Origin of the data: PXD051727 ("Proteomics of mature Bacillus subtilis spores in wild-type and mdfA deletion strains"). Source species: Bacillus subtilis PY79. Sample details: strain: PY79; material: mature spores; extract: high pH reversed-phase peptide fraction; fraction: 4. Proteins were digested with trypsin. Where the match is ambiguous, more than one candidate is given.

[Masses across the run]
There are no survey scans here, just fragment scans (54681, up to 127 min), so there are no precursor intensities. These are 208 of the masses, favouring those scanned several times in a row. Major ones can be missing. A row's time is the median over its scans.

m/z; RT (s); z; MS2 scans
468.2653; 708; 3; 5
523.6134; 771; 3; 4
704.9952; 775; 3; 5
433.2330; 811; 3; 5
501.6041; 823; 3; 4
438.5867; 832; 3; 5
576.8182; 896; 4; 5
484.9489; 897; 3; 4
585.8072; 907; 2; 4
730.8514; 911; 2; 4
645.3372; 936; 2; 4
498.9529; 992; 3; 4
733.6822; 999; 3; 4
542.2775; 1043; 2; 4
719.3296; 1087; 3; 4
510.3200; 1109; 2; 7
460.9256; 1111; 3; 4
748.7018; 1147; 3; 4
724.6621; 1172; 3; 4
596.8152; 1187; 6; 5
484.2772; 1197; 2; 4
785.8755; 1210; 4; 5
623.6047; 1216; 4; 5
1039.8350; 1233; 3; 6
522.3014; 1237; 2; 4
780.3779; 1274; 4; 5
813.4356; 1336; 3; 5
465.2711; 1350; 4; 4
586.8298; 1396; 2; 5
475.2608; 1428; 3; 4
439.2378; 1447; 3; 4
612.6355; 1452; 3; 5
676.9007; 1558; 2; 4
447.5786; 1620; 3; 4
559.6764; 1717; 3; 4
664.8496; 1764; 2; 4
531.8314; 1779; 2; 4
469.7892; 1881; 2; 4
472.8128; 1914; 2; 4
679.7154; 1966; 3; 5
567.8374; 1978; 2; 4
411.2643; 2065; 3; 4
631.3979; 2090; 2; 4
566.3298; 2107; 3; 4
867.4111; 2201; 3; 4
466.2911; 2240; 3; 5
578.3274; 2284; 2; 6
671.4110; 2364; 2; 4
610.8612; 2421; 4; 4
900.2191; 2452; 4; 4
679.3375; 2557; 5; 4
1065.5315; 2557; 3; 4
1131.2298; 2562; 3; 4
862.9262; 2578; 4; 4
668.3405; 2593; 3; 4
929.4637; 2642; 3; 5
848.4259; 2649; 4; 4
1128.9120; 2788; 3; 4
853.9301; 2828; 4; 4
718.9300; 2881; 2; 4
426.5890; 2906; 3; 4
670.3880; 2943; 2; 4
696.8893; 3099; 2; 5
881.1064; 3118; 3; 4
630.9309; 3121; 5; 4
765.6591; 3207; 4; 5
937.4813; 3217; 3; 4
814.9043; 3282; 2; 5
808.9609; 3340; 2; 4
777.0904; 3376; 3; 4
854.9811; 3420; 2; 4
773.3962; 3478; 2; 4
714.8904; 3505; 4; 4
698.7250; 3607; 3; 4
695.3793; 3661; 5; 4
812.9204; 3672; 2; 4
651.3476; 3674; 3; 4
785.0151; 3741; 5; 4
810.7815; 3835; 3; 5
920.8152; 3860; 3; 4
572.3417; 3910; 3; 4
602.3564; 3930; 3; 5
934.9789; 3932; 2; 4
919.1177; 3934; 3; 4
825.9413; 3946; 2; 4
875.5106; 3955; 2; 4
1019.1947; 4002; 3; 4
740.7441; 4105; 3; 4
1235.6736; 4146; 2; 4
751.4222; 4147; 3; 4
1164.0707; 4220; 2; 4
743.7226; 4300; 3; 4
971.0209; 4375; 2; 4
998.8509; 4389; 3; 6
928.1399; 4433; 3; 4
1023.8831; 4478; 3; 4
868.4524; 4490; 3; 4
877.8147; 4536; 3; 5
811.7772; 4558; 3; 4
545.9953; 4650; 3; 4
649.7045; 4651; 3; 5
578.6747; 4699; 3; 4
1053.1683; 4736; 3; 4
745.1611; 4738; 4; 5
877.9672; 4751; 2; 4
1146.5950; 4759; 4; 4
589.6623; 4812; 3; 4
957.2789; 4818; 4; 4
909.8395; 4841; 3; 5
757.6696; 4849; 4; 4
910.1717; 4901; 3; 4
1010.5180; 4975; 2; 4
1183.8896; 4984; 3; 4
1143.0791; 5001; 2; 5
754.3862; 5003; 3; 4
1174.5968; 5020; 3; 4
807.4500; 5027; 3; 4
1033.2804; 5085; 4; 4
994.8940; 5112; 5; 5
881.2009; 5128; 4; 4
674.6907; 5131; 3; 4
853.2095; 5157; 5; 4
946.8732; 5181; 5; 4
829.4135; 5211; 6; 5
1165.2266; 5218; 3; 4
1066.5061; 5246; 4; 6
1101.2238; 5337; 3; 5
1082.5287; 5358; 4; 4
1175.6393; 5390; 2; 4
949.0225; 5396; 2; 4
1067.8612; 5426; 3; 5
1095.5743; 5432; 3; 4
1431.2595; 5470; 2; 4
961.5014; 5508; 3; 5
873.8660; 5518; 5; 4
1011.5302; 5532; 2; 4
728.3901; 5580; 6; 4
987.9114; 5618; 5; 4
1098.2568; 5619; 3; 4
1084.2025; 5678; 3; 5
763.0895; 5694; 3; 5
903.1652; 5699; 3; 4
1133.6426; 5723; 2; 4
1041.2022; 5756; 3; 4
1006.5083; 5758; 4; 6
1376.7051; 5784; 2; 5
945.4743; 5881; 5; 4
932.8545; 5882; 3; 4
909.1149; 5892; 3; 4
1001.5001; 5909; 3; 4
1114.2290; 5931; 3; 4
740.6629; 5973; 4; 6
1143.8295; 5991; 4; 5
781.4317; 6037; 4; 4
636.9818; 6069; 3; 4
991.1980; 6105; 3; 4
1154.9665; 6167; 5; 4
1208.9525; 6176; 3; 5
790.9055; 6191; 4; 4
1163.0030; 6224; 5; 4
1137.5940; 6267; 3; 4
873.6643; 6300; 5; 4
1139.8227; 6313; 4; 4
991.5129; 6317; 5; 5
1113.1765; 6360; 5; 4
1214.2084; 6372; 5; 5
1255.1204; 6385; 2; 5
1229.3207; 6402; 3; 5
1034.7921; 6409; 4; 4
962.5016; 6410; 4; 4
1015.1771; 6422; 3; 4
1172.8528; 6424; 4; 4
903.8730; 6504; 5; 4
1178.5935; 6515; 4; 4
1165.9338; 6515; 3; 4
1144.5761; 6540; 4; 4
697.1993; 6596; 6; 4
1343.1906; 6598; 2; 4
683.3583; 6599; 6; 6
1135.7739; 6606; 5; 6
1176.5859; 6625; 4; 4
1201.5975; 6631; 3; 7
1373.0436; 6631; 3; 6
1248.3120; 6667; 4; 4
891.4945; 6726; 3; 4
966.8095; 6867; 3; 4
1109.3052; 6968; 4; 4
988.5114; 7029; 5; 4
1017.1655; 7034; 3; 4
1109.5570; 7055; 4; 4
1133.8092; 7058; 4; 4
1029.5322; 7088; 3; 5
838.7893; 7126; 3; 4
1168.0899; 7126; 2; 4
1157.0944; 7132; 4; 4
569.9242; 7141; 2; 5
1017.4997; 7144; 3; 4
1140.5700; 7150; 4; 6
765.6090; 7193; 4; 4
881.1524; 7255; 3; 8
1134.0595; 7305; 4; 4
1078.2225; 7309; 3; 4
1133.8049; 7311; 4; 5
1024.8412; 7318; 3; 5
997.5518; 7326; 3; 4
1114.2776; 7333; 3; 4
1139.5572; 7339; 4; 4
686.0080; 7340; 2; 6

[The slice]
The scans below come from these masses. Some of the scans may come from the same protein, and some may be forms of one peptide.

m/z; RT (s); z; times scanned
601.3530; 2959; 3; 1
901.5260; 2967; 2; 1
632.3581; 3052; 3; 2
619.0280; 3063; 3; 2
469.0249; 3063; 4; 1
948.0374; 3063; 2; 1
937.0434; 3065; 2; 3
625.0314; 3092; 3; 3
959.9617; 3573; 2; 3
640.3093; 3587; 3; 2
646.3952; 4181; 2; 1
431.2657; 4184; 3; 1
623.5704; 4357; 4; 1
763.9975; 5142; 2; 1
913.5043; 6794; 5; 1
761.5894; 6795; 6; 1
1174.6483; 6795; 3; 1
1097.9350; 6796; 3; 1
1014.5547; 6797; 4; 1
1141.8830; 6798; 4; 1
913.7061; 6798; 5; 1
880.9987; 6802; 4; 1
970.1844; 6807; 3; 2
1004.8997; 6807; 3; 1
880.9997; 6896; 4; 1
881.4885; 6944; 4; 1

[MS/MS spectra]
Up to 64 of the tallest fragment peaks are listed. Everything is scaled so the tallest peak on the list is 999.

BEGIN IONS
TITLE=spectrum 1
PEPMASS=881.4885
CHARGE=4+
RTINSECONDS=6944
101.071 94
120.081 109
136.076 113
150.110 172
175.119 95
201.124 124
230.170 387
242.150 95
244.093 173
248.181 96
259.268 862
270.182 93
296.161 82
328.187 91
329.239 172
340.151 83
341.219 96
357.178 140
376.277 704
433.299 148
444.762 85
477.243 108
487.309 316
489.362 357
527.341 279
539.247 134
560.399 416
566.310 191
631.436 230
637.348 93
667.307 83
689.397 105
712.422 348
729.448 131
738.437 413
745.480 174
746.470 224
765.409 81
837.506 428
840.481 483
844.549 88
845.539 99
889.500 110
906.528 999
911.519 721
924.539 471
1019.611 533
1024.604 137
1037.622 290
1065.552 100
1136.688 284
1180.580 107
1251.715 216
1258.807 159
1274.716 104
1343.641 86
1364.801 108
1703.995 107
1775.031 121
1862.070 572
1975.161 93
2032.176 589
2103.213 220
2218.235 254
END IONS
Best candidate: [+229.1629]-VPTPNVSLVDLVAELN[+0.9840]QEVTAEEVNAALK[+229.1629] as its M+1 isotope, 0.70; alternatively [+229.1629]-VPTPNVSLVDLVAELNQ[+0.9840]EVTAEEVNAALK[+229.1629] as its M+1 isotope, 0.15; alternatively something else, 0.15
Protein: Glyceraldehyde-3-phosphate dehydrogenase 1 (gapA, P09124)
Fragment annotation under the best match: imm. Q (101.07) | SL internal (201.12) | whole tag (230.17) | N[+0.9840]Q internal (244.09) | PTP internal (296.16) | LVD internal (328.19) | b(1) (329.24) | LN[+0.9840]Q internal (357.18) | y(1) (376.28) | y(2) (489.36) | b(3) (527.34) | y(3) (560.40) | y(4) (631.44) | b(5) (738.44) | y(5) (745.48) | b(6) (837.51) | y(6) (844.55) | b(7)-H2O (906.53) | b(7) (924.54) | b(8)-H2O (1019.61) | b(8) (1037.62) | b(9) (1136.69) | b(10) (1251.72) | y(10) (1274.72) | b(11) (1364.80)

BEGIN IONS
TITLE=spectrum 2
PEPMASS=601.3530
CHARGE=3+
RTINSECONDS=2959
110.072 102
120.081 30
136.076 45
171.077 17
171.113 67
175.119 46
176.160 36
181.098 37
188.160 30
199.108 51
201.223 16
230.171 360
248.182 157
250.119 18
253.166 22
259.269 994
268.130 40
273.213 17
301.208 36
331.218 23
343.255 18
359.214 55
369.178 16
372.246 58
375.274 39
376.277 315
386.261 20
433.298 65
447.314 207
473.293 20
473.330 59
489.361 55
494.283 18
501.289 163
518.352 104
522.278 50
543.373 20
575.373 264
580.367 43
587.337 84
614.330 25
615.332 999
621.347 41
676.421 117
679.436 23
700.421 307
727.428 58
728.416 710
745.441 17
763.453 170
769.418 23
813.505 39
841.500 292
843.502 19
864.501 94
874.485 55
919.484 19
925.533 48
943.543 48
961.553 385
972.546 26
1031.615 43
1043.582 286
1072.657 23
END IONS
Best candidate: [+229.1629]-AAENIIPTSTGAAK[+229.1629], 0.99
Protein: Glyceraldehyde-3-phosphate dehydrogenase 1 (gapA, P09124)
Fragment annotation: PT-CO internal (171.11) | PT-H2O internal (181.10) | PT internal (199.11) | whole tag (230.17) | a(1) (273.21) | b(1) (301.21) | b(2) (372.25) | y(1) (376.28) | y(2) (447.31) | a(3) (473.29) | b(3) (501.29) | y(3) (518.35) | y(4) (575.37) | a(4) (587.34) | b(4) (615.33) | y(5) (676.42) | a(5) (700.42) | b(5) (728.42) | y(6)-H2O (745.44) | y(6) (763.45) | a(6) (813.51) | b(6) (841.50) | y(7) (864.50) | y(8)-H2O (943.54) | y(8) (961.55)

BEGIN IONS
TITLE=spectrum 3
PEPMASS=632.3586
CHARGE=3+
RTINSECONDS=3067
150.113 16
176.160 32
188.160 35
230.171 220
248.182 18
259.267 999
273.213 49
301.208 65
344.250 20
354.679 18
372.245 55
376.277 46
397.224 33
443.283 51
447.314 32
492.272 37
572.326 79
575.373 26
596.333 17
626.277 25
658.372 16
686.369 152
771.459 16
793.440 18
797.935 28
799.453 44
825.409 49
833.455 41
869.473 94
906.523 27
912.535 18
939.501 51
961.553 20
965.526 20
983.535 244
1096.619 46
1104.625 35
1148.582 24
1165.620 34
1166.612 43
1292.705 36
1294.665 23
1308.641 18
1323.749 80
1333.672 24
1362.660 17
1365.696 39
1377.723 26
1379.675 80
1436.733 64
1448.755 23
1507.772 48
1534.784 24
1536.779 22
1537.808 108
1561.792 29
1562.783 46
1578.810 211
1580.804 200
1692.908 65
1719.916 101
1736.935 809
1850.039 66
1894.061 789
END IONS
Best candidate: no reliable match

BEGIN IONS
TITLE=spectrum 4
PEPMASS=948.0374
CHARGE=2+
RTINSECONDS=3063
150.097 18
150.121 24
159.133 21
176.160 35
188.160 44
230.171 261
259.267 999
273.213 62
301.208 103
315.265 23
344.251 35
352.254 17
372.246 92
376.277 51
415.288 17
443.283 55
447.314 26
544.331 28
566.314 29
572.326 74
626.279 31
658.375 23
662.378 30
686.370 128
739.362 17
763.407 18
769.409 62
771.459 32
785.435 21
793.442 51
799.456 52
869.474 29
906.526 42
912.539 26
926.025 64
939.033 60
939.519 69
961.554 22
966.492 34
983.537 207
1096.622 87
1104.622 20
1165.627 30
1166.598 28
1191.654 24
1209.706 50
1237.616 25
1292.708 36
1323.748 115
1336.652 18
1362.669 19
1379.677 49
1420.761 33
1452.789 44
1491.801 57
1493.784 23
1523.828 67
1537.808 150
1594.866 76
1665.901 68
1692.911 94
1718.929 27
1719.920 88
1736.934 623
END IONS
Best candidate: none found

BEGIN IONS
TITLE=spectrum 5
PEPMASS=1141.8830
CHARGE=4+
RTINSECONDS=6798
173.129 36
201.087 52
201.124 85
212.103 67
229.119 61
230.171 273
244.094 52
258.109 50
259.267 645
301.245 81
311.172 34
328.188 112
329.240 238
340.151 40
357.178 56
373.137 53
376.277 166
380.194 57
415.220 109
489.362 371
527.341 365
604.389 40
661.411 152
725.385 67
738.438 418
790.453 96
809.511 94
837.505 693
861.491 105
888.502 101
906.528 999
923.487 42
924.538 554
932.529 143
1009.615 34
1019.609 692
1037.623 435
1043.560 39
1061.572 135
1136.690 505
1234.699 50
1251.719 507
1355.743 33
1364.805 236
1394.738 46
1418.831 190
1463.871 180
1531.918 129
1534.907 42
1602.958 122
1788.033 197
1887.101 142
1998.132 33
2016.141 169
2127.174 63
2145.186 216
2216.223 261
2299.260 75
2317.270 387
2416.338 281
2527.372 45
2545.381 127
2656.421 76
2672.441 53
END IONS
Best candidate: [+229.1629]-VPTPNVSLVDLVAELNQEVTAEEVNAALK[+229.1629]EAAEGDLK[+229.1629] as its M+1 isotope, 0.65; alternatively [+229.1629]-VPTPNVSLVDLVAELN[+0.9840]QEVTAEEVNAALK[+229.1629]EAAEGDLK[+229.1629], 0.25; alternatively [+229.1629]-VPTPNVSLVDLVAELNQ[+0.9840]EVTAEEVNAALK[+229.1629]EAAEGDLK[+229.1629], 0.05
Protein: Glyceraldehyde-3-phosphate dehydrogenase 1 (gapA, P09124)
Fragment annotation under the best match: SL-CO internal (173.13) | AE internal (201.09) | SL internal (201.12) | PN internal (212.10) | DL internal (229.12) | whole tag (230.17) | QE internal (258.11) | a(1) (301.25) | PNV internal (311.17) | LVD internal (328.19) | b(1) (329.24) | ELN internal (357.18) | AEGD internal (373.14) | y(1) (376.28) | SLVD internal (415.22) | y(2) (489.36) | b(3) (527.34) | y(3) (604.39) | y(4) (661.41) | b(5) (738.44) | y(5) (790.45) | a(6) (809.51) | b(6) (837.51) | y(6) (861.49) | b(7)-H2O (906.53) | b(7) (924.54) | y(7) (932.53) | b(8)-H2O (1019.61) | b(8) (1037.62) | y(8)-H2O (1043.56) | y(8) (1061.57) | b(9) (1136.69) | b(10)-NH3 (1234.70) | b(10) (1251.72) | b(11) (1364.81) | y(9) (1418.83) | b(12) (1463.87) | y(10) (1531.92) | b(13) (1534.91) | y(11) (1602.96) | y(13) (1788.03) | y(14) (1887.10) | y(15)-H2O (1998.13) | y(15) (2016.14) | y(16)-H2O (2127.17) | y(16) (2145.19) | y(17) (2216.22) | y(18)-H2O (2299.26) | y(18) (2317.27) | y(19) (2416.34) | y(20)-H2O (2527.37) | y(20) (2545.38) | y(21)-NH3 (2656.42)

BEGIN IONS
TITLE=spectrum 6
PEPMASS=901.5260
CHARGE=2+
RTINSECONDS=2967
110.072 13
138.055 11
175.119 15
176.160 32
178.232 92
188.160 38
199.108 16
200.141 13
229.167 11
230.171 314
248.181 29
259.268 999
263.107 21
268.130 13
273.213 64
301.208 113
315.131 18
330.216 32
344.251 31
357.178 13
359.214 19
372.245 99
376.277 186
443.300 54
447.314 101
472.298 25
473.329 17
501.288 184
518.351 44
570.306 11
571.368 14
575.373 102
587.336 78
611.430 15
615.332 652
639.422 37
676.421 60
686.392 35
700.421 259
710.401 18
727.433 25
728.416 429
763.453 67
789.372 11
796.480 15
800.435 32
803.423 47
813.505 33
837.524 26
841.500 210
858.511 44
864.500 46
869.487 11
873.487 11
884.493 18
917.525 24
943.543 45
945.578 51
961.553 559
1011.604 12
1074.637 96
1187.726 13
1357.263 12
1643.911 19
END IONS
Same neutral mass as scan 2, in a different charge state and at about the same time. Shared peaks include scan 2's y(1), y(2), y(3), y(4), y(5), y(6), y(7) and y(8).
Best candidate: [+229.1629]-AAENIIPTSTGAAK[+229.1629], 0.99
Protein: Glyceraldehyde-3-phosphate dehydrogenase 1 (gapA, P09124)
Fragment annotation: PT internal (199.11) | whole tag (230.17) | a(1) (273.21) | b(1) (301.21) | AEN internal (315.13) | a(2) (344.25) | ENI internal (357.18) | b(2) (372.25) | y(1) (376.28) | y(2) (447.31) | b(3) (501.29) | y(3) (518.35) | y(4) (575.37) | a(4) (587.34) | b(4) (615.33) | y(5) (676.42) | a(5) (700.42) | b(5)-H2O (710.40) | b(5) (728.42) | y(6) (763.45) | a(6) (813.51) | b(6) (841.50) | y(7) (864.50) | y(8)-H2O (943.54) | y(8) (961.55) | y(9) (1074.64) | y(10) (1187.73)

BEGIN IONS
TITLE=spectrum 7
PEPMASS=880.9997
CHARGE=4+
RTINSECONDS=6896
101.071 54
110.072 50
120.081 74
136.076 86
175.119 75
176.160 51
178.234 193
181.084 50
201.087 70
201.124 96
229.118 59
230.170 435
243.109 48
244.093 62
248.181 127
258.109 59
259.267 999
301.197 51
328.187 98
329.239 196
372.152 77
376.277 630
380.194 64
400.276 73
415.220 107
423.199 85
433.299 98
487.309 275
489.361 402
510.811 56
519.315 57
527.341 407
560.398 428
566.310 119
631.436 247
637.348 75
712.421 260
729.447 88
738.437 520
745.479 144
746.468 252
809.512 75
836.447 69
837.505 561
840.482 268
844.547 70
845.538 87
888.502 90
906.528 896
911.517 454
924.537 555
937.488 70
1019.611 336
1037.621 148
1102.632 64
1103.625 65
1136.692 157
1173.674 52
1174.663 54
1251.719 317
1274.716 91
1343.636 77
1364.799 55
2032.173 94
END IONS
Best candidate: [+229.1629]-VPTPNVSLVDLVAELNQEVTAEEVNAALK[+229.1629], 0.90
Protein: Glyceraldehyde-3-phosphate dehydrogenase 1 (gapA, P09124)
Fragment annotation: imm. Q (101.07) | AE internal (201.09) | SL internal (201.12) | DL internal (229.12) | whole tag (230.17) | NQ internal (243.11) | QE internal (258.11) | LVD internal (328.19) | b(1) (329.24) | NQE internal (372.15) | y(1) (376.28) | SLVD internal (415.22) | y(2) (489.36) | b(3) (527.34) | y(3) (560.40) | y(4) (631.44) | b(5) (738.44) | y(5) (745.48) | a(6) (809.51) | b(6) (837.51) | y(6) (844.55) | b(7)-H2O (906.53) | b(7) (924.54) | b(8)-H2O (1019.61) | b(8) (1037.62) | y(8) (1102.63) | b(9) (1136.69) | y(9) (1173.67) | b(10) (1251.72) | y(10) (1274.72) | b(11) (1364.80)

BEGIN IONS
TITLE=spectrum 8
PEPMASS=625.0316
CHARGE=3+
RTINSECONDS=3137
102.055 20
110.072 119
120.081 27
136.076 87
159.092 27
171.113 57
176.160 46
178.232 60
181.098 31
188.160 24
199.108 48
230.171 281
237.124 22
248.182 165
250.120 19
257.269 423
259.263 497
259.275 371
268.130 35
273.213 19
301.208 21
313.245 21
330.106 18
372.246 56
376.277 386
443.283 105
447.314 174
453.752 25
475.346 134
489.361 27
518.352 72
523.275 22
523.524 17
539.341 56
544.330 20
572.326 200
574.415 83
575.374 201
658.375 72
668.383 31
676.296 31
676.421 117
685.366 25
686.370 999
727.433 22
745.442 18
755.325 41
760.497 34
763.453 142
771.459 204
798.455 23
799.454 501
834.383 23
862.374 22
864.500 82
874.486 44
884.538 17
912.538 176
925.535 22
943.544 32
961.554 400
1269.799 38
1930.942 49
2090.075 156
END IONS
Compared with scan 6, the neutral mass is about 71.04 Da heavier. Recurring here: that scan's y(1), y(2), y(3), y(4), y(5), y(6), y(7) and y(8). Moved by the same mass: that scan's b(3) to 572.33 (b(4) here), b(4) to 686.37 (b(5) here), b(5) to 799.45 (b(6) here), b(6) to 912.54 (b(7) here).
Best candidate: [+229.1629]-AAAENIIPTSTGAAK[+229.1629], 0.99
Protein: Glyceraldehyde-3-phosphate dehydrogenase 1 (gapA, P09124)
Fragment annotation: imm. E (102.06) | PT-CO internal (171.11) | PT-H2O internal (181.10) | PT internal (199.11) | whole tag (230.17) | a(1) (273.21) | b(1) (301.21) | b(2) (372.25) | y(1) (376.28) | b(3) (443.28) | y(2) (447.31) | y(3) (518.35) | a(4) (544.33) | b(4) (572.33) | y(4) (575.37) | a(5) (658.38) | y(5) (676.42) | b(5) (686.37) | y(6)-H2O (745.44) | y(6) (763.45) | a(6) (771.46) | b(6) (799.45) | y(7) (864.50) | a(7) (884.54) | b(7) (912.54) | y(8)-H2O (943.54) | y(8) (961.55)

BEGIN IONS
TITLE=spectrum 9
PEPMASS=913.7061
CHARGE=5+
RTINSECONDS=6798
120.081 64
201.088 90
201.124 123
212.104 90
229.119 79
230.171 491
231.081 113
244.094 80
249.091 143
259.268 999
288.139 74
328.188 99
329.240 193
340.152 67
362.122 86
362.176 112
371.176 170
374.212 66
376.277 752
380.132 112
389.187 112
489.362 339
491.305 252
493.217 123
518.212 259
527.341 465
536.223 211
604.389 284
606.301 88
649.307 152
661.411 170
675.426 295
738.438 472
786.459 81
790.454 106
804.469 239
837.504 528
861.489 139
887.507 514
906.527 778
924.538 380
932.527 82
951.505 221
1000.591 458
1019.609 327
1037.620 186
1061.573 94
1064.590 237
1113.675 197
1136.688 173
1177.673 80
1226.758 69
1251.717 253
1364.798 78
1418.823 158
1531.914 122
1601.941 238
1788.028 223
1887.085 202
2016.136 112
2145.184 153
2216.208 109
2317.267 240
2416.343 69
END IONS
Best candidate: [+229.1629]-VPTPNVSLVDLVAELNQEVTAEEVNAALK[+229.1629]EAAEGDLK[+229.1629] as its M+1 isotope, 0.80; alternatively [+229.1629]-VPTPNVSLVDLVAELN[+0.9840]QEVTAEEVNAALK[+229.1629]EAAEGDLK[+229.1629], 0.15
Protein: Glyceraldehyde-3-phosphate dehydrogenase 1 (gapA, P09124)
Fragment annotation under the best match: AE internal (201.09) | SL internal (201.12) | PN internal (212.10) | DL internal (229.12) | whole tag (230.17) | LVD internal (328.19) | b(1) (329.24) | y(1) (376.28) | y(2) (489.36) | b(3) (527.34) | y(3) (604.39) | y(4) (661.41) | b(5) (738.44) | y(5) (790.45) | b(6) (837.50) | y(6) (861.49) | b(7)-H2O (906.53) | b(7) (924.54) | y(7) (932.53) | b(8)-H2O (1019.61) | b(8) (1037.62) | y(8) (1061.57) | y(16)-NH3++ (1064.59) | b(9) (1136.69) | b(10) (1251.72) | b(11) (1364.80) | y(9) (1418.82) | y(10) (1531.91) | y(13) (1788.03) | y(14) (1887.09) | y(15) (2016.14) | y(16) (2145.18) | y(17) (2216.21) | y(18) (2317.27) | y(19) (2416.34)

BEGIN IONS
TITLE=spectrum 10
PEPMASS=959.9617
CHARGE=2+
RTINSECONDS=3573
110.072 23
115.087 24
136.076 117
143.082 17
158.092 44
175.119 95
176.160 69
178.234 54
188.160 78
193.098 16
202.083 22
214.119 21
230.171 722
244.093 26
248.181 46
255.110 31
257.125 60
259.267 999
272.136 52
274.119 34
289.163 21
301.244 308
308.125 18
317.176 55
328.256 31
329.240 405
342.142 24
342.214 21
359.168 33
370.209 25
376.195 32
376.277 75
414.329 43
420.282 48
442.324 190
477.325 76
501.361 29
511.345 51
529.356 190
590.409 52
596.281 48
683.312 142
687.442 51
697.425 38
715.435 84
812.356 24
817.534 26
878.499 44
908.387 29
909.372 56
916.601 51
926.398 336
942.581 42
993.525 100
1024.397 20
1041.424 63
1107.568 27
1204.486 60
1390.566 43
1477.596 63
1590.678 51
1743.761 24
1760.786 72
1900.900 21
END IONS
Best candidate: [+229.1629]-VISWYDNESGYSNR, 0.99
Protein: Glyceraldehyde-3-phosphate dehydrogenase 1 (gapA, P09124)
Fragment annotation: imm. Y (136.08) | y(1)-NH3 (158.09) | y(1) (175.12) | SN internal (202.08) | whole tag (230.17) | NE internal (244.09) | y(2)-NH3 (272.14) | SW internal (274.12) | y(2) (289.16) | a(1) (301.24) | SGY internal (308.13) | b(1) (329.24) | y(3)-NH3 (359.17) | y(3) (376.20) | a(2) (414.33) | b(2) (442.32) | a(3) (501.36) | b(3)-H2O (511.35) | b(3) (529.36) | y(5) (596.28) | y(6) (683.31) | a(4) (687.44) | b(4)-H2O (697.43) | b(4) (715.44) | y(7) (812.36) | b(5) (878.50) | y(8)-H2O (908.39) | y(8)-NH3 (909.37) | y(8) (926.40) | b(6) (993.53) | y(9)-NH3 (1024.40) | y(9) (1041.42) | b(7) (1107.57) | y(10) (1204.49) | y(11) (1390.57) | y(12) (1477.60) | y(13) (1590.68)

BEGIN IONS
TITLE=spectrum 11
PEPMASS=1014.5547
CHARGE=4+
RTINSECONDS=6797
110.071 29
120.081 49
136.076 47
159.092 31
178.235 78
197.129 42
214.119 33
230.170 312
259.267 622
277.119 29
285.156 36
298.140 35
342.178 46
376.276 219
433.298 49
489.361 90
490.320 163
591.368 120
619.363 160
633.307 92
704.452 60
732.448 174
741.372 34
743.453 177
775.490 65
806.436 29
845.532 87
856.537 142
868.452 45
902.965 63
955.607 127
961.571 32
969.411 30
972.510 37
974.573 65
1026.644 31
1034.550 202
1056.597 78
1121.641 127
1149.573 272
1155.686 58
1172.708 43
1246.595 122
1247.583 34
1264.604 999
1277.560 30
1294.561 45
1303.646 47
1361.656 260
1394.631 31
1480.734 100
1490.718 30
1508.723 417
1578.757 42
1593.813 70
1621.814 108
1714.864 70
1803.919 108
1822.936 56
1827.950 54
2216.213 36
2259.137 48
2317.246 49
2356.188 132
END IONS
Best candidate: [+229.1629]-VSLVDLVAELNQEVTAEEVNAALK[+229.1629]EAAEGDLK[+229.1629], 0.85; alternatively something else, 0.15
Protein: Glyceraldehyde-3-phosphate dehydrogenase 1 (gapA, P09124)
Fragment annotation: whole tag (230.17) | y(1) (376.28) | y(2) (489.36) | b(5) (743.45) | b(6) (856.54) | b(7) (955.61) | b(8) (1026.64) | b(9) (1155.69) | y(17) (2216.21)

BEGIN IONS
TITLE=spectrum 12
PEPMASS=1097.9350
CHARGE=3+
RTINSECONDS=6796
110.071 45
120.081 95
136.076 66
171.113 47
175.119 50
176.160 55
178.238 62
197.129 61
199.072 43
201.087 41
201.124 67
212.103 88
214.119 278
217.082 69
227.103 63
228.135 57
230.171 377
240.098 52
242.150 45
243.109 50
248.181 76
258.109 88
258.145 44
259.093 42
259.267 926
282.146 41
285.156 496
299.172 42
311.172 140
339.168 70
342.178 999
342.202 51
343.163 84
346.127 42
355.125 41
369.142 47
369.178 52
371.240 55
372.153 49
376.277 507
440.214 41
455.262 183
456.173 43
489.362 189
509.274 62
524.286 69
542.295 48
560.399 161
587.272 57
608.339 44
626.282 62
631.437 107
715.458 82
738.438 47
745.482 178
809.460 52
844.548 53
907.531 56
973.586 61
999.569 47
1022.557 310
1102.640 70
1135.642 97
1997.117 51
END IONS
Compared with scan 7, the neutral mass is about 229.19 Da lighter. Recurring here: that scan's y(1), y(2), y(3), y(4), y(5), y(6) and y(8).
Best candidate: VPTPNVSLVDLVAELNQEVTAEEVNAALK[+229.1629], 0.99
Protein: Glyceraldehyde-3-phosphate dehydrogenase 1 (gapA, P09124)
Fragment annotation: b(2) (197.13) | whole tag (230.17) | VNA internal (285.16) | PNV internal (311.17) | EVN internal (343.16) | NQE internal (372.15) | y(1) (376.28) | y(2) (489.36) | b(5) (509.27) | y(3) (560.40) | b(6) (608.34) | y(4) (631.44) | y(5) (745.48) | y(6) (844.55) | b(9) (907.53) | y(7) (973.59) | b(10) (1022.56) | y(8) (1102.64) | b(11) (1135.64)

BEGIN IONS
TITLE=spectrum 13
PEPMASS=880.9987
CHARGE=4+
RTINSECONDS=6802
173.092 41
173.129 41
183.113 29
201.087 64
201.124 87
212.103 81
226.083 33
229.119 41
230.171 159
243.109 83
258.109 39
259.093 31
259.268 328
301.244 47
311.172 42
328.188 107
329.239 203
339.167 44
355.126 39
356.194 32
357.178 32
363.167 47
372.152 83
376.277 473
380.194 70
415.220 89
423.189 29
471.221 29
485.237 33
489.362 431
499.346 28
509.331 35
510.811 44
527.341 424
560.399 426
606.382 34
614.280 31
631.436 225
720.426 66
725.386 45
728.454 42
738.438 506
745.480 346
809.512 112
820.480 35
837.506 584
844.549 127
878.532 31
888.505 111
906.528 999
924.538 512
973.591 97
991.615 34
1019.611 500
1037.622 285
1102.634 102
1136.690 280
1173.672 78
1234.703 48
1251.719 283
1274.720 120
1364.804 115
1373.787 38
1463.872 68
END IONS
Same precursor as scan 7, but 2 min earlier. Shared peaks include scan 7's y(2), y(3), y(4), y(5), y(6), y(8), y(9) and y(10).
Best candidate: [+229.1629]-VPTPNVSLVDLVAELNQEVTAEEVNAALK[+229.1629], 0.90
Protein: Glyceraldehyde-3-phosphate dehydrogenase 1 (gapA, P09124)
Fragment annotation: TA internal (173.09) | SL-CO internal (173.13) | SL-H2O internal (183.11) | AE internal (201.09) | SL internal (201.12) | PN internal (212.10) | DL internal (229.12) | whole tag (230.17) | NQ internal (243.11) | QE internal (258.11) | EE internal (259.09) | a(1) (301.24) | PNV internal (311.17) | LVD internal (328.19) | b(1) (329.24) | ELN-H2O internal (339.17) | LNQ internal (356.19) | ELN internal (357.18) | NQE internal (372.15) | y(1) (376.28) | SLVD internal (415.22) | NQEV internal (471.22) | ELNQ internal (485.24) | y(2) (489.36) | a(3) (499.35) | b(3)-H2O (509.33) | b(3) (527.34) | y(3) (560.40) | b(4)-H2O (606.38) | y(4) (631.44) | b(5)-H2O (720.43) | y(5)-NH3 (728.45) | b(5) (738.44) | y(5) (745.48) | a(6) (809.51) | b(6)-NH3 (820.48) | b(6) (837.51) | y(6) (844.55) | b(7)-H2O (906.53) | b(7) (924.54) | y(7) (973.59) | b(8)-H2O (1019.61) | b(8) (1037.62) | y(8) (1102.63) | b(9) (1136.69) | y(9) (1173.67) | b(10)-NH3 (1234.70) | b(10) (1251.72) | y(10) (1274.72) | b(11) (1364.80) | y(11) (1373.79) | b(12) (1463.87)

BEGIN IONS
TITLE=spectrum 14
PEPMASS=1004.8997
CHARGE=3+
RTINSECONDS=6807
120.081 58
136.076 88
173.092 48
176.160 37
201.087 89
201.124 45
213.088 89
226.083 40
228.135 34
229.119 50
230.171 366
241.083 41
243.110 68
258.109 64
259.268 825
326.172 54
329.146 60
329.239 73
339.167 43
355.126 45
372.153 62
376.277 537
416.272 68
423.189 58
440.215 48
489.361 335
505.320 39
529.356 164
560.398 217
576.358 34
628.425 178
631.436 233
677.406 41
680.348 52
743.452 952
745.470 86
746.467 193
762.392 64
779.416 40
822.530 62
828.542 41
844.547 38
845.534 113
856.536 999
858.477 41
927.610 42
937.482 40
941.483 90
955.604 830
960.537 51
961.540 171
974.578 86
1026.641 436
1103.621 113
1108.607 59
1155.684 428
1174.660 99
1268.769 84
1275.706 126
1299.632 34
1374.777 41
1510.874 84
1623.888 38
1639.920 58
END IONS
Relative to scan 12, the neutral mass is about 279.11 Da lighter. Recurring here: scan 12's y(1), y(2), y(3), y(4) and y(6). Shifted by that mass: that scan's b(6) to 329.24 (b(1) here), b(9) to 628.43 (b(4) here), b(10) to 743.45 (b(5) here), b(11) to 856.54 (b(6) here).
Best candidate: [+229.1629]-VSLVDLVAELNQEVTAEEVNAALK[+229.1629], 0.99
Protein: Glyceraldehyde-3-phosphate dehydrogenase 1 (gapA, P09124)
Fragment annotation: TA internal (173.09) | AE internal (201.09) | SL internal (201.12) | LN internal (228.14) | DL internal (229.12) | whole tag (230.17) | NQ internal (243.11) | QE internal (258.11) | b(1) (329.24) | NQE internal (372.15) | y(1) (376.28) | b(2) (416.27) | y(2) (489.36) | b(3) (529.36) | y(3) (560.40) | b(4) (628.43) | y(4) (631.44) | b(5) (743.45) | a(6) (828.54) | y(6) (844.55) | b(6) (856.54) | a(7) (927.61) | b(7) (955.60) | b(8) (1026.64) | b(9) (1155.68) | b(10) (1268.77) | b(12) (1510.87) | b(13) (1639.92)

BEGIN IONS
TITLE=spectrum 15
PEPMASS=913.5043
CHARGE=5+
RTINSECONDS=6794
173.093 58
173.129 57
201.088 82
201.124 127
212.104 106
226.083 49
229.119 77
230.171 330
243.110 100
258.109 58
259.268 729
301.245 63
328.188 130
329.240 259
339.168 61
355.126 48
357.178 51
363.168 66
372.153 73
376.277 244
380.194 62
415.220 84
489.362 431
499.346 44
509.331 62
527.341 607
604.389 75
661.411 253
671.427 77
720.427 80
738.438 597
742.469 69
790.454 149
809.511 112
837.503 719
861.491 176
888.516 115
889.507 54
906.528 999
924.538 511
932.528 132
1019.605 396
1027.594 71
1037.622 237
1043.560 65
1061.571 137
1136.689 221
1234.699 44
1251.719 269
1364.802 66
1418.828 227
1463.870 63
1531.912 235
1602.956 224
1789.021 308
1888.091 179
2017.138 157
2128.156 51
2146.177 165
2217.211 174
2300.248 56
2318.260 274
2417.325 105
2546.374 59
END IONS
Relative to scan 11, the neutral mass is about 508.30 Da heavier. The peaks in common include scan 11's y(1) and y(2). Moved by the same mass: scan 11's b(6) to 1364.80 (b(11) here), b(7) to 1463.87 (b(12) here).
Best candidate: [+229.1629]-VPTPNVSLVDLVAELNQEVTAEEVNAALK[+229.1629]EAAEGDLK[+229.1629], 0.99
Protein: Glyceraldehyde-3-phosphate dehydrogenase 1 (gapA, P09124)
Fragment annotation: TA internal (173.09) | SL-CO internal (173.13) | AE internal (201.09) | SL internal (201.12) | PN internal (212.10) | DL internal (229.12) | whole tag (230.17) | NQ internal (243.11) | QE internal (258.11) | a(1) (301.25) | LVD internal (328.19) | b(1) (329.24) | ELN-H2O internal (339.17) | ELN internal (357.18) | NQE internal (372.15) | y(1) (376.28) | SLVD internal (415.22) | y(2) (489.36) | a(3) (499.35) | b(3)-H2O (509.33) | b(3) (527.34) | y(3) (604.39) | y(4) (661.41) | ALK[+229.1629]E internal (671.43) | b(5)-H2O (720.43) | b(5) (738.44) | y(5) (790.45) | a(6) (809.51) | b(6) (837.50) | y(6) (861.49) | b(7)-H2O (906.53) | b(7) (924.54) | y(7) (932.53) | b(8)-H2O (1019.61) | b(8) (1037.62) | y(8)-H2O (1043.56) | y(8) (1061.57) | b(9) (1136.69) | b(10)-NH3 (1234.70) | b(10) (1251.72) | b(11) (1364.80) | y(9) (1418.83) | b(12) (1463.87) | y(10) (1531.91) | y(11) (1602.96) | y(16)-NH3 (2128.16) | y(18)-NH3 (2300.25)

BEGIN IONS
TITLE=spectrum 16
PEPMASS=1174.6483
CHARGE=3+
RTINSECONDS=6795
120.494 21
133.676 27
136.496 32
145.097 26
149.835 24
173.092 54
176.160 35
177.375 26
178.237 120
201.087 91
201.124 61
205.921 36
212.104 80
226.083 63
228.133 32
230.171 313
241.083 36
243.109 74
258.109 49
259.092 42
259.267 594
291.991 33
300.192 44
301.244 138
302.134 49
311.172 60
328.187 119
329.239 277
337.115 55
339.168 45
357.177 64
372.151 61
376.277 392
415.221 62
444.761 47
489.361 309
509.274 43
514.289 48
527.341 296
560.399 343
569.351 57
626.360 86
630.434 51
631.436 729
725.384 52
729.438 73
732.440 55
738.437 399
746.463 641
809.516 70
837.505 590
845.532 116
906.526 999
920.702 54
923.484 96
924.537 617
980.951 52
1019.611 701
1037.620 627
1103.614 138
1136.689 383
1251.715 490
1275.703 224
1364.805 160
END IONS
Relative to scan 7, this peptide measures about 0.95 Da heavier. The peaks in common include that scan's b(8), b(9), b(10), b(11), y(1), y(2), y(3) and y(4).
Best candidate: [+229.1629]-VPTPNVSLVDLVAELNQEVTAEEVN[+0.9840]AALK[+229.1629], 0.99
Protein: Glyceraldehyde-3-phosphate dehydrogenase 1 (gapA, P09124)
Fragment annotation: TA-CO internal (145.10) | TA internal (173.09) | AE internal (201.09) | SL internal (201.12) | PN internal (212.10) | LN internal (228.13) | whole tag (230.17) | EE-H2O internal (241.08) | NQ internal (243.11) | QE internal (258.11) | EE internal (259.09) | VSL internal (300.19) | a(1) (301.24) | TAE internal (302.13) | PNV internal (311.17) | LVD internal (328.19) | b(1) (329.24) | ELN-H2O internal (339.17) | ELN internal (357.18) | NQE internal (372.15) | y(1) (376.28) | SLVD internal (415.22) | y(2) (489.36) | PTPNV internal (509.27) | b(3) (527.34) | y(3) (560.40) | y(4) (631.44) | y(5)-NH3 (729.44) | b(5) (738.44) | y(5) (746.46) | b(6) (837.51) | y(6) (845.53) | b(7)-H2O (906.53) | b(7) (924.54) | b(8)-H2O (1019.61) | b(8) (1037.62) | y(8) (1103.61) | b(9) (1136.69) | b(10) (1251.72) | y(10) (1275.70) | b(11) (1364.81)

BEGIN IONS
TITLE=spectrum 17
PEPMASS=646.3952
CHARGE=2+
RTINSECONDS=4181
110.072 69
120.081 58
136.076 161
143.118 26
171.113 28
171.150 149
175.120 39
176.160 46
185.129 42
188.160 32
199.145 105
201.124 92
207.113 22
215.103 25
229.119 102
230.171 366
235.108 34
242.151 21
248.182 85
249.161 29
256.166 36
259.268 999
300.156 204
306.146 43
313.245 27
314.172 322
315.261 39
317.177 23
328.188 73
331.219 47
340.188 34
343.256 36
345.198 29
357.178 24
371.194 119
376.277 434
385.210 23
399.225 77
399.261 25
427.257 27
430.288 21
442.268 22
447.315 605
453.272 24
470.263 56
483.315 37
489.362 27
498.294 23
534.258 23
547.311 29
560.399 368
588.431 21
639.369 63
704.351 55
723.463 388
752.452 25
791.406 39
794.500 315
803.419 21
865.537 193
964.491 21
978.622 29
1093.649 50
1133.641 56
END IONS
Best candidate: VVDLAAYIAK[+229.1629], 0.99
Protein: Glyceraldehyde-3-phosphate dehydrogenase 1 (gapA, P09124)
Fragment annotation: imm. Y (136.08) | a(2) (171.15) | LA internal (185.13) | b(2) (199.15) | DL-CO internal (201.12) | AY-CO internal (207.11) | VD internal (215.10) | DL internal (229.12) | whole tag (230.17) | AY internal (235.11) | LAA internal (256.17) | DLA internal (300.16) | AAY internal (306.15) | b(3) (314.17) | VDL internal (328.19) | DLAA internal (371.19) | y(1) (376.28) | VDLA internal (399.23) | a(4) (399.26) | b(4) (427.26) | y(2)-NH3 (430.29) | y(2) (447.32) | b(5) (498.29) | y(3) (560.40) | y(4) (723.46) | y(5) (794.50) | y(6) (865.54) | y(7) (978.62) | y(8) (1093.65)

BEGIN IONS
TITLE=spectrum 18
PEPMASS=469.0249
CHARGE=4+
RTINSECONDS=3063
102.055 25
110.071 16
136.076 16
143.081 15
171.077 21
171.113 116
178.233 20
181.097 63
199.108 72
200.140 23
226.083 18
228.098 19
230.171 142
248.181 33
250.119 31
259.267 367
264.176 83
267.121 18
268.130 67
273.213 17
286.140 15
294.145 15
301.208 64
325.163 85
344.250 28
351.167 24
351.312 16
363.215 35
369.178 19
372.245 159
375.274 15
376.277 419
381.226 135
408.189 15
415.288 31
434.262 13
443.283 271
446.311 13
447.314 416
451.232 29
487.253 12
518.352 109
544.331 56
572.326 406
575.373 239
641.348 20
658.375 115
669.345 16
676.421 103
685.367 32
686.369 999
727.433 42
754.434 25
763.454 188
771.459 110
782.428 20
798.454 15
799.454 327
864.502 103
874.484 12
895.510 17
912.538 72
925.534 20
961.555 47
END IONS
The same neutral mass as scan 8, in a different charge state. Shared peaks include scan 8's y(1), y(2), y(3), y(4), y(5), y(6), y(7) and y(8).
Best candidate: [+229.1629]-AAAENIIPTSTGAAK[+229.1629], 0.99
Protein: Glyceraldehyde-3-phosphate dehydrogenase 1 (gapA, P09124)
Fragment annotation: imm. E (102.06) | AA internal (143.08) | PT-CO internal (171.11) | PT-H2O internal (181.10) | PT internal (199.11) | whole tag (230.17) | PTS-H2O internal (268.13) | a(1) (273.21) | PTS internal (286.14) | b(1) (301.21) | a(2) (344.25) | b(2) (372.25) | y(1) (376.28) | a(3) (415.29) | b(3) (443.28) | y(2) (447.31) | y(3) (518.35) | a(4) (544.33) | b(4) (572.33) | y(4) (575.37) | a(5) (658.38) | b(5)-NH3 (669.35) | y(5) (676.42) | b(5) (686.37) | y(6) (763.45) | a(6) (771.46) | b(6)-NH3 (782.43) | b(6) (799.45) | y(7) (864.50) | b(7)-NH3 (895.51) | b(7) (912.54) | y(8) (961.56)

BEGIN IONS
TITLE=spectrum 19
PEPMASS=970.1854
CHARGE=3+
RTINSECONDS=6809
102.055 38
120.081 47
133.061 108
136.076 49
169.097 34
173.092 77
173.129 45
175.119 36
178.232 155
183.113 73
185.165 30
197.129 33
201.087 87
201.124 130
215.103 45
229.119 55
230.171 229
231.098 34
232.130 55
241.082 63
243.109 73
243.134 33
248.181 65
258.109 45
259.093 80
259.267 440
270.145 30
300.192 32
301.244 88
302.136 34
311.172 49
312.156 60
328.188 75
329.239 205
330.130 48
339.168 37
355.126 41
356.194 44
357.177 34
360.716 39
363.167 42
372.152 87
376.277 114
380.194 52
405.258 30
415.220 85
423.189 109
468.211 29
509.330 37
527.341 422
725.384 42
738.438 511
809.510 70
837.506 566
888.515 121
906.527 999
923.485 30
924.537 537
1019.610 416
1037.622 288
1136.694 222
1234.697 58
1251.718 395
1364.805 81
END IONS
Relative to scan 13, the neutral mass is about 612.43 Da lighter. Recurring here: that scan's b(3), b(5), b(6), b(7), b(8), b(9), b(10) and b(11).
Best candidate: [+229.1629]-VPTPNVSLVDLVAELNQEVTAEEVN, 0.90
Protein: Glyceraldehyde-3-phosphate dehydrogenase 1 (gapA, P09124)
Fragment annotation: imm. E (102.06) | y(1) (133.06) | TA internal (173.09) | SL-CO internal (173.13) | SL-H2O internal (183.11) | AE internal (201.09) | SL internal (201.12) | y(2)-NH3 (215.10) | DL internal (229.12) | whole tag (230.17) | EE-CO internal (231.10) | y(2) (232.13) | EE-H2O internal (241.08) | NQ internal (243.11) | EL internal (243.13) | QE internal (258.11) | EE internal (259.09) | VSL internal (300.19) | a(1) (301.24) | TAE internal (302.14) | PNV internal (311.17) | LVD internal (328.19) | b(1) (329.24) | AEE internal (330.13) | ELN-H2O internal (339.17) | LNQ internal (356.19) | ELN internal (357.18) | NQE internal (372.15) | SLVD internal (415.22) | b(3)-H2O (509.33) | b(3) (527.34) | b(5) (738.44) | a(6) (809.51) | b(6) (837.51) | b(7)-H2O (906.53) | b(7) (924.54) | b(8)-H2O (1019.61) | b(8) (1037.62) | b(9) (1136.69) | b(10)-NH3 (1234.70) | b(10) (1251.72) | b(11) (1364.81)

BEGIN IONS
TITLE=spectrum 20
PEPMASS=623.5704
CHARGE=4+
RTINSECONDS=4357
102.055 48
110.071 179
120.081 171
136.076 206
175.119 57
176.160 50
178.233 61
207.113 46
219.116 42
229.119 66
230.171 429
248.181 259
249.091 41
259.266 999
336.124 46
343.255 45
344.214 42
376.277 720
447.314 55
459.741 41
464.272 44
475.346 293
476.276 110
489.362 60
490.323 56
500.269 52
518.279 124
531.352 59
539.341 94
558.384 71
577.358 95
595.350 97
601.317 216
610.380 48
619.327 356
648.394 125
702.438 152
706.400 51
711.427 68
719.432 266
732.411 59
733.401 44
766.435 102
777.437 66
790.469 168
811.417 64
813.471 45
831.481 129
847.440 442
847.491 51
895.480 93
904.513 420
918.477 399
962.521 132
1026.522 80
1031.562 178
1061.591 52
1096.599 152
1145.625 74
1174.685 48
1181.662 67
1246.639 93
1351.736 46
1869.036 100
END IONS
Best candidate: [+229.1629]-NSSTIDALSTM[+15.9949]VMEGSM[+15.9949]VK[+229.1629], 0.85; alternatively [+229.1629]-NSSTIDALSTMVM[+15.9949]EGSM[+15.9949]VK[+229.1629], 0.10
Protein: Glyceraldehyde-3-phosphate dehydrogenase 1 (gapA, P09124)
Fragment annotation under the best match: imm. E (102.06) | whole tag (230.17) | STM[+15.9949] internal (336.12) | b(1) (344.21) | y(1) (376.28) | y(2) (475.35) | b(3)-H2O (500.27) | b(3) (518.28) | y(3)-CH4SO (558.38) | b(4)-H2O (601.32) | b(4) (619.33) | y(5)-CH4SO (702.44) | b(5) (732.41) | y(5) (766.44) | y(6)-CH4SO (831.48) | b(6) (847.44) | y(6) (895.48) | b(7) (918.48) | y(7)-CH4SO (962.52) | y(7) (1026.52) | b(8) (1031.56) | y(8)-CH4SO (1061.59)

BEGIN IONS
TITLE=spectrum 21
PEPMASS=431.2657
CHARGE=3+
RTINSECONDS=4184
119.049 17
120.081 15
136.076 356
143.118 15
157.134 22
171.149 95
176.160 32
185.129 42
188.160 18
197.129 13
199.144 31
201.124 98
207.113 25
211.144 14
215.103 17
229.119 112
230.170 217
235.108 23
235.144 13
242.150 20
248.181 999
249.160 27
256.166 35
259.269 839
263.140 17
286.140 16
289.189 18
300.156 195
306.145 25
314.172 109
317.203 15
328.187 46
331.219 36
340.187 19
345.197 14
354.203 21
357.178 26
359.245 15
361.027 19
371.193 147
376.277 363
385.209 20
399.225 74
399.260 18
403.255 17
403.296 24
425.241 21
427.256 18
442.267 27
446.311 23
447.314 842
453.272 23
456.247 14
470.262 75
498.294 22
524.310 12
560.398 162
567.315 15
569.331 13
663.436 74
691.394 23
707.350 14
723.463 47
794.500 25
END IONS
Same neutral mass as scan 17, at another charge and at about the same time. The peaks in common include scan 17's b(3), b(4), b(5), y(1), y(2), y(3), y(4) and y(5).
Best candidate: VVDLAAYIAK[+229.1629], 0.99
Protein: Glyceraldehyde-3-phosphate dehydrogenase 1 (gapA, P09124)
Fragment annotation: imm. Y (136.08) | a(2) (171.15) | b(2) (199.14) | whole tag (230.17) | LAA internal (256.17) | DLA internal (300.16) | AAY internal (306.15) | b(3) (314.17) | VDL internal (328.19) | DLAA internal (371.19) | y(1) (376.28) | VDLA internal (399.23) | a(4) (399.26) | b(4) (427.26) | y(2) (447.31) | b(5) (498.29) | y(3) (560.40) | b(6) (569.33) | y(4) (723.46) | y(5) (794.50)

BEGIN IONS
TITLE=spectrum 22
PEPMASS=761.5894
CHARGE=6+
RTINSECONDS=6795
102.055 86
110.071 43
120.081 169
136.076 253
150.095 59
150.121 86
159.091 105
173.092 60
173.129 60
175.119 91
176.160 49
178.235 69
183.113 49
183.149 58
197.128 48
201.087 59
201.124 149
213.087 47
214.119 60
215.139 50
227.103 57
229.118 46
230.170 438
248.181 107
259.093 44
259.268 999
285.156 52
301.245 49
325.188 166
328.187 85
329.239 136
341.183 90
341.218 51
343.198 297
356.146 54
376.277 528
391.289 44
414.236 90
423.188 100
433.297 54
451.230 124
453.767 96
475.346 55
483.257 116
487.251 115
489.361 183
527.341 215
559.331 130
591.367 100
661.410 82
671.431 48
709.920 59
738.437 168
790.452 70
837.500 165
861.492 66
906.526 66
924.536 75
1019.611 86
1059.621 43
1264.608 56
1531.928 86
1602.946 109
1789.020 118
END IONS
Best candidate: [+229.1629]-VPTPNVSLVDLVAELNQEVTAEEVNAALK[+229.1629]EAAEGDLK[+229.1629] as its M+1 isotope, 0.50; alternatively [+229.1629]-VPTPNVSLVDLVAELNQEVTAEEVN[+0.9840]AALK[+229.1629]EAAEGDLK[+229.1629], 0.30; alternatively [+229.1629]-VPTPNVSLVDLVAELN[+0.9840]QEVTAEEVNAALK[+229.1629]EAAEGDLK[+229.1629], 0.10; alternatively something else, 0.10
Protein: Glyceraldehyde-3-phosphate dehydrogenase 1 (gapA, P09124)
Fragment annotation under the best match: imm. E (102.06) | whole tag (230.17) | VNA internal (285.16) | a(1) (301.25) | LVD internal (328.19) | b(1) (329.24) | y(1) (376.28) | NVSL internal (414.24) | y(2) (489.36) | b(3) (527.34) | y(4) (661.41) | ALK[+229.1629]E internal (671.43) | y(9)++ (709.92) | b(5) (738.44) | y(5) (790.45) | b(6) (837.50) | y(6) (861.49) | b(7)-H2O (906.53) | b(7) (924.54) | b(8)-H2O (1019.61) | y(11) (1602.95)

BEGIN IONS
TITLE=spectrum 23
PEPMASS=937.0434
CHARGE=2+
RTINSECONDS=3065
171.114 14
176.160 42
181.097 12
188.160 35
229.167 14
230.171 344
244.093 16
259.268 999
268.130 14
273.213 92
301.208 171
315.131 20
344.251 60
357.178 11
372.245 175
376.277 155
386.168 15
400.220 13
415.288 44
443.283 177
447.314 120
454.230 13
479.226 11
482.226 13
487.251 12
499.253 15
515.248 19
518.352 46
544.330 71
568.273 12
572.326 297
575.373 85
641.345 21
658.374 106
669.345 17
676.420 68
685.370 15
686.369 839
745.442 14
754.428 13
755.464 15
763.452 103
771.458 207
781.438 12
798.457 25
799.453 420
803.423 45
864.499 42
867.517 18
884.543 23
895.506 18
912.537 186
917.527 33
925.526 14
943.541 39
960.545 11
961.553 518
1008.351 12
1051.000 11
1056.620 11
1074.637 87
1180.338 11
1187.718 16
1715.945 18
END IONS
Same neutral mass as scan 8, in a different charge state. The peaks in common include scan 8's y(1), y(2), y(3), y(4), y(5), y(6), y(7) and y(8).
Best candidate: [+229.1629]-AAAENIIPTSTGAAK[+229.1629], 0.99
Protein: Glyceraldehyde-3-phosphate dehydrogenase 1 (gapA, P09124)
Fragment annotation: whole tag (230.17) | EN internal (244.09) | a(1) (273.21) | b(1) (301.21) | AEN internal (315.13) | a(2) (344.25) | ENI internal (357.18) | b(2) (372.25) | y(1) (376.28) | AAEN internal (386.17) | a(3) (415.29) | b(3) (443.28) | y(2) (447.31) | PTSTGA internal (515.25) | y(3) (518.35) | a(4) (544.33) | b(4) (572.33) | y(4) (575.37) | a(5) (658.37) | b(5)-NH3 (669.35) | y(5) (676.42) | b(5) (686.37) | y(6)-H2O (745.44) | y(6) (763.45) | a(6) (771.46) | b(6)-H2O (781.44) | b(6) (799.45) | y(7) (864.50) | a(7) (884.54) | b(7)-NH3 (895.51) | b(7) (912.54) | y(8)-H2O (943.54) | y(8) (961.55) | y(9)-H2O (1056.62) | y(9) (1074.64) | y(10) (1187.72)

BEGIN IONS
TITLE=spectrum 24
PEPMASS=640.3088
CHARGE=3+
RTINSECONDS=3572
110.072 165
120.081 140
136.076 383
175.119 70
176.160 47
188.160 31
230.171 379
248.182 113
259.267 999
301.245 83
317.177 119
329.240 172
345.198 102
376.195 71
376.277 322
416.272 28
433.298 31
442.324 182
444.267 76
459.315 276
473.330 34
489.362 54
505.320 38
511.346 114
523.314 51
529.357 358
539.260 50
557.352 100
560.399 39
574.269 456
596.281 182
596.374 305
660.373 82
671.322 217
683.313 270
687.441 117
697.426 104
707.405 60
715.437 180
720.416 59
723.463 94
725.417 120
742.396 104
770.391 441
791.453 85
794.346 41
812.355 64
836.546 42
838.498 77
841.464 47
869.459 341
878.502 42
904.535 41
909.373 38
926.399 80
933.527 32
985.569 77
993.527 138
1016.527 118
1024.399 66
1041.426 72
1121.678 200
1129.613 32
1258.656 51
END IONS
Same neutral mass as scan 10, at another charge and at about the same time. Shared peaks include scan 10's b(6), y(1), y(3), y(5), y(6), y(7), y(8) and y(9).
Best candidate: [+229.1629]-VISWYDNESGYSNR, 0.99
Protein: Glyceraldehyde-3-phosphate dehydrogenase 1 (gapA, P09124)
Fragment annotation: imm. Y (136.08) | y(1) (175.12) | whole tag (230.17) | a(1) (301.25) | b(1) (329.24) | y(3) (376.20) | b(2) (442.32) | b(3)-H2O (511.35) | b(3) (529.36) | y(4) (539.26) | y(5) (596.28) | y(6) (683.31) | a(4) (687.44) | b(4)-H2O (697.43) | b(4) (715.44) | y(7)-H2O (794.35) | y(7) (812.36) | b(5) (878.50) | y(8)-NH3 (909.37) | y(8) (926.40) | b(6) (993.53) | y(9)-NH3 (1024.40) | y(9) (1041.43)
Probable co-eluting peptide: [+229.1629]-DNDPVVFLEHM[+15.9949]K[+229.1629], 3+, precursor 640.01. Ions: y(1) (376.28) | y(2) (523.31) | b(3) (574.27) | y(3) (660.37) | b(4) (671.32) | b(5) (770.39) | b(6) (869.46) | b(7) (1016.53) | b(8) (1129.61) | b(9) (1258.66)

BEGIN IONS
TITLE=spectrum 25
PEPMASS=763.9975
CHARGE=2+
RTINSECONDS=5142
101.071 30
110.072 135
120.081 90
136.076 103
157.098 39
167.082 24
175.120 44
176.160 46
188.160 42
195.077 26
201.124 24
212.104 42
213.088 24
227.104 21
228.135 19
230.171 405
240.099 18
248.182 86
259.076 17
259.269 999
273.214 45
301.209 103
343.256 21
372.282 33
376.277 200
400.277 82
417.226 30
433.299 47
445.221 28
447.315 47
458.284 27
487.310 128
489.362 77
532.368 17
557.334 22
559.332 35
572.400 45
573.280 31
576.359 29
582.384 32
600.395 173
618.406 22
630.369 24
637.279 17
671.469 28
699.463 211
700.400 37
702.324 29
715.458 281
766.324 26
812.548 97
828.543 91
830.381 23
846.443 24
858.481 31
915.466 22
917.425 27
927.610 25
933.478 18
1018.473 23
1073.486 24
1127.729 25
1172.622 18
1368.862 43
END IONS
Best candidate: [+229.1629]-AVSLVLPELK[+229.1629], 0.99
Protein: Glyceraldehyde-3-phosphate dehydrogenase 1 (gapA, P09124)
Fragment annotation: whole tag (230.17) | a(1) (273.21) | b(1) (301.21) | a(2) (372.28) | y(1) (376.28) | b(2) (400.28) | b(3) (487.31) | y(2) (489.36) | a(4) (572.40) | b(4)-H2O (582.38) | b(4) (600.40) | y(3) (618.41) | a(5) (671.47) | b(5) (699.46) | y(4) (715.46) | b(6) (812.55) | y(5) (828.54) | y(6) (927.61) | y(8) (1127.73)

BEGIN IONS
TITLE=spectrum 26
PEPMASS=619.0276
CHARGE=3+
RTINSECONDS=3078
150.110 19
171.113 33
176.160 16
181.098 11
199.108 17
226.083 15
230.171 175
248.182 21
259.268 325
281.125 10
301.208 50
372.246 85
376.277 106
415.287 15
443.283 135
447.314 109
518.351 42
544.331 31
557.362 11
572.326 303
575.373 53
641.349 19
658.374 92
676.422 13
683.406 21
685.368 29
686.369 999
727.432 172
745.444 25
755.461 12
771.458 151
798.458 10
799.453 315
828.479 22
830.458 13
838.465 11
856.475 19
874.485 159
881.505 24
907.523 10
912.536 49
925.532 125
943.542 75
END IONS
Compared with scan 18, the neutral mass is about 18.01 Da lighter. Recurring here: scan 18's b(5), b(6), b(7), y(1), y(2), y(3), y(4) and y(5). Shifted by that mass: scan 18's y(6) to 745.44, y(8) to 943.54.
Best candidate: [+229.1629]-AAAENIIPTS[-18.0106]TGAAK[+229.1629], 0.50; alternatively [+229.1629]-AAAENIIPT[-18.0106]STGAAK[+229.1629], 0.30; alternatively [+229.1629]-AAAENIIPTST[-18.0106]GAAK[+229.1629], 0.10
Protein: Glyceraldehyde-3-phosphate dehydrogenase 1 (gapA, P09124)
Fragment annotation under the best match: PT-CO internal (171.11) | PT-H2O internal (181.10) | PT internal (199.11) | whole tag (230.17) | b(1) (301.21) | b(2) (372.25) | y(1) (376.28) | a(3) (415.29) | b(3) (443.28) | y(2) (447.31) | y(3) (518.35) | a(4) (544.33) | y(4)-H2O (557.36) | b(4) (572.33) | y(4) (575.37) | a(5) (658.37) | y(5) (676.42) | b(5) (686.37) | y(6)-H2O (727.43) | y(6) (745.44) | a(6) (771.46) | b(6) (799.45) | y(7)-H2O (828.48) | b(7) (912.54) | y(8)-H2O (925.53) | y(8) (943.54)

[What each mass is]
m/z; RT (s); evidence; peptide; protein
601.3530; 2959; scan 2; [+229.1629]-AAENIIPTSTGAAK[+229.1629]; gapA
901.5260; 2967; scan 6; [+229.1629]-AAENIIPTSTGAAK[+229.1629]; gapA
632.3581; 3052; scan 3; unknown; -
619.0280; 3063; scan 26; [+229.1629]-AAAENIIPTS[-18.0106]TGAAK[+229.1629] (site uncertain); gapA
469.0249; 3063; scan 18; [+229.1629]-AAAENIIPTSTGAAK[+229.1629]; gapA
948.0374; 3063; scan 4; unknown; -
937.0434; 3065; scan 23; [+229.1629]-AAAENIIPTSTGAAK[+229.1629]; gapA
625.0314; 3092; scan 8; [+229.1629]-AAAENIIPTSTGAAK[+229.1629]; gapA
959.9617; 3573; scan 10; [+229.1629]-VISWYDNESGYSNR; gapA
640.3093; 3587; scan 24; [+229.1629]-VISWYDNESGYSNR; gapA
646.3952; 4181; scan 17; VVDLAAYIAK[+229.1629]; gapA
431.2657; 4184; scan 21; VVDLAAYIAK[+229.1629]; gapA
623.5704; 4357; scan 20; [+229.1629]-NSSTIDALSTM[+15.9949]VMEGSM[+15.9949]VK[+229.1629] (site uncertain); gapA
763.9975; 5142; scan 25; [+229.1629]-AVSLVLPELK[+229.1629]; gapA
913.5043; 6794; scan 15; [+229.1629]-VPTPNVSLVDLVAELNQEVTAEEVNAALK[+229.1629]EAAEGDLK[+229.1629]; gapA
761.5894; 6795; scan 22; [+229.1629]-VPTPNVSLVDLVAELNQEVTAEEVNAALK[+229.1629]EAAEGDLK[+229.1629] as its M+1 isotope (uncertain); gapA
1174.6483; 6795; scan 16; [+229.1629]-VPTPNVSLVDLVAELNQEVTAEEVN[+0.9840]AALK[+229.1629]; gapA
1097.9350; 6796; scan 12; VPTPNVSLVDLVAELNQEVTAEEVNAALK[+229.1629]; gapA
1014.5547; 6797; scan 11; [+229.1629]-VSLVDLVAELNQEVTAEEVNAALK[+229.1629]EAAEGDLK[+229.1629]; gapA
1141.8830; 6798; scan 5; [+229.1629]-VPTPNVSLVDLVAELNQEVTAEEVNAALK[+229.1629]EAAEGDLK[+229.1629] as its M+1 isotope (uncertain); gapA
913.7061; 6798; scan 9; [+229.1629]-VPTPNVSLVDLVAELNQEVTAEEVNAALK[+229.1629]EAAEGDLK[+229.1629] as its M+1 isotope (uncertain); gapA
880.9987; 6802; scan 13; [+229.1629]-VPTPNVSLVDLVAELNQEVTAEEVNAALK[+229.1629]; gapA
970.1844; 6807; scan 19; [+229.1629]-VPTPNVSLVDLVAELNQEVTAEEVN; gapA
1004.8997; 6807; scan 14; [+229.1629]-VSLVDLVAELNQEVTAEEVNAALK[+229.1629]; gapA
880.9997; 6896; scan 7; [+229.1629]-VPTPNVSLVDLVAELNQEVTAEEVNAALK[+229.1629]; gapA
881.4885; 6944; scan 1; [+229.1629]-VPTPNVSLVDLVAELN[+0.9840]QEVTAEEVNAALK[+229.1629] as its M+1 isotope (uncertain); gapA

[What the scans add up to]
- Scans 1, 2, 5, 6, 7, 8, 9, 10, 11, 12, 13, 14, 15, 16, 17, 18, 19, 20, 21, 22, 23, 24, 25 and 26: 11 peptides of Glyceraldehyde-3-phosphate dehydrogenase 1 (gapA, P09124). These scans cover residues 200-224, 234-270 and 290-332 of its 335 residues.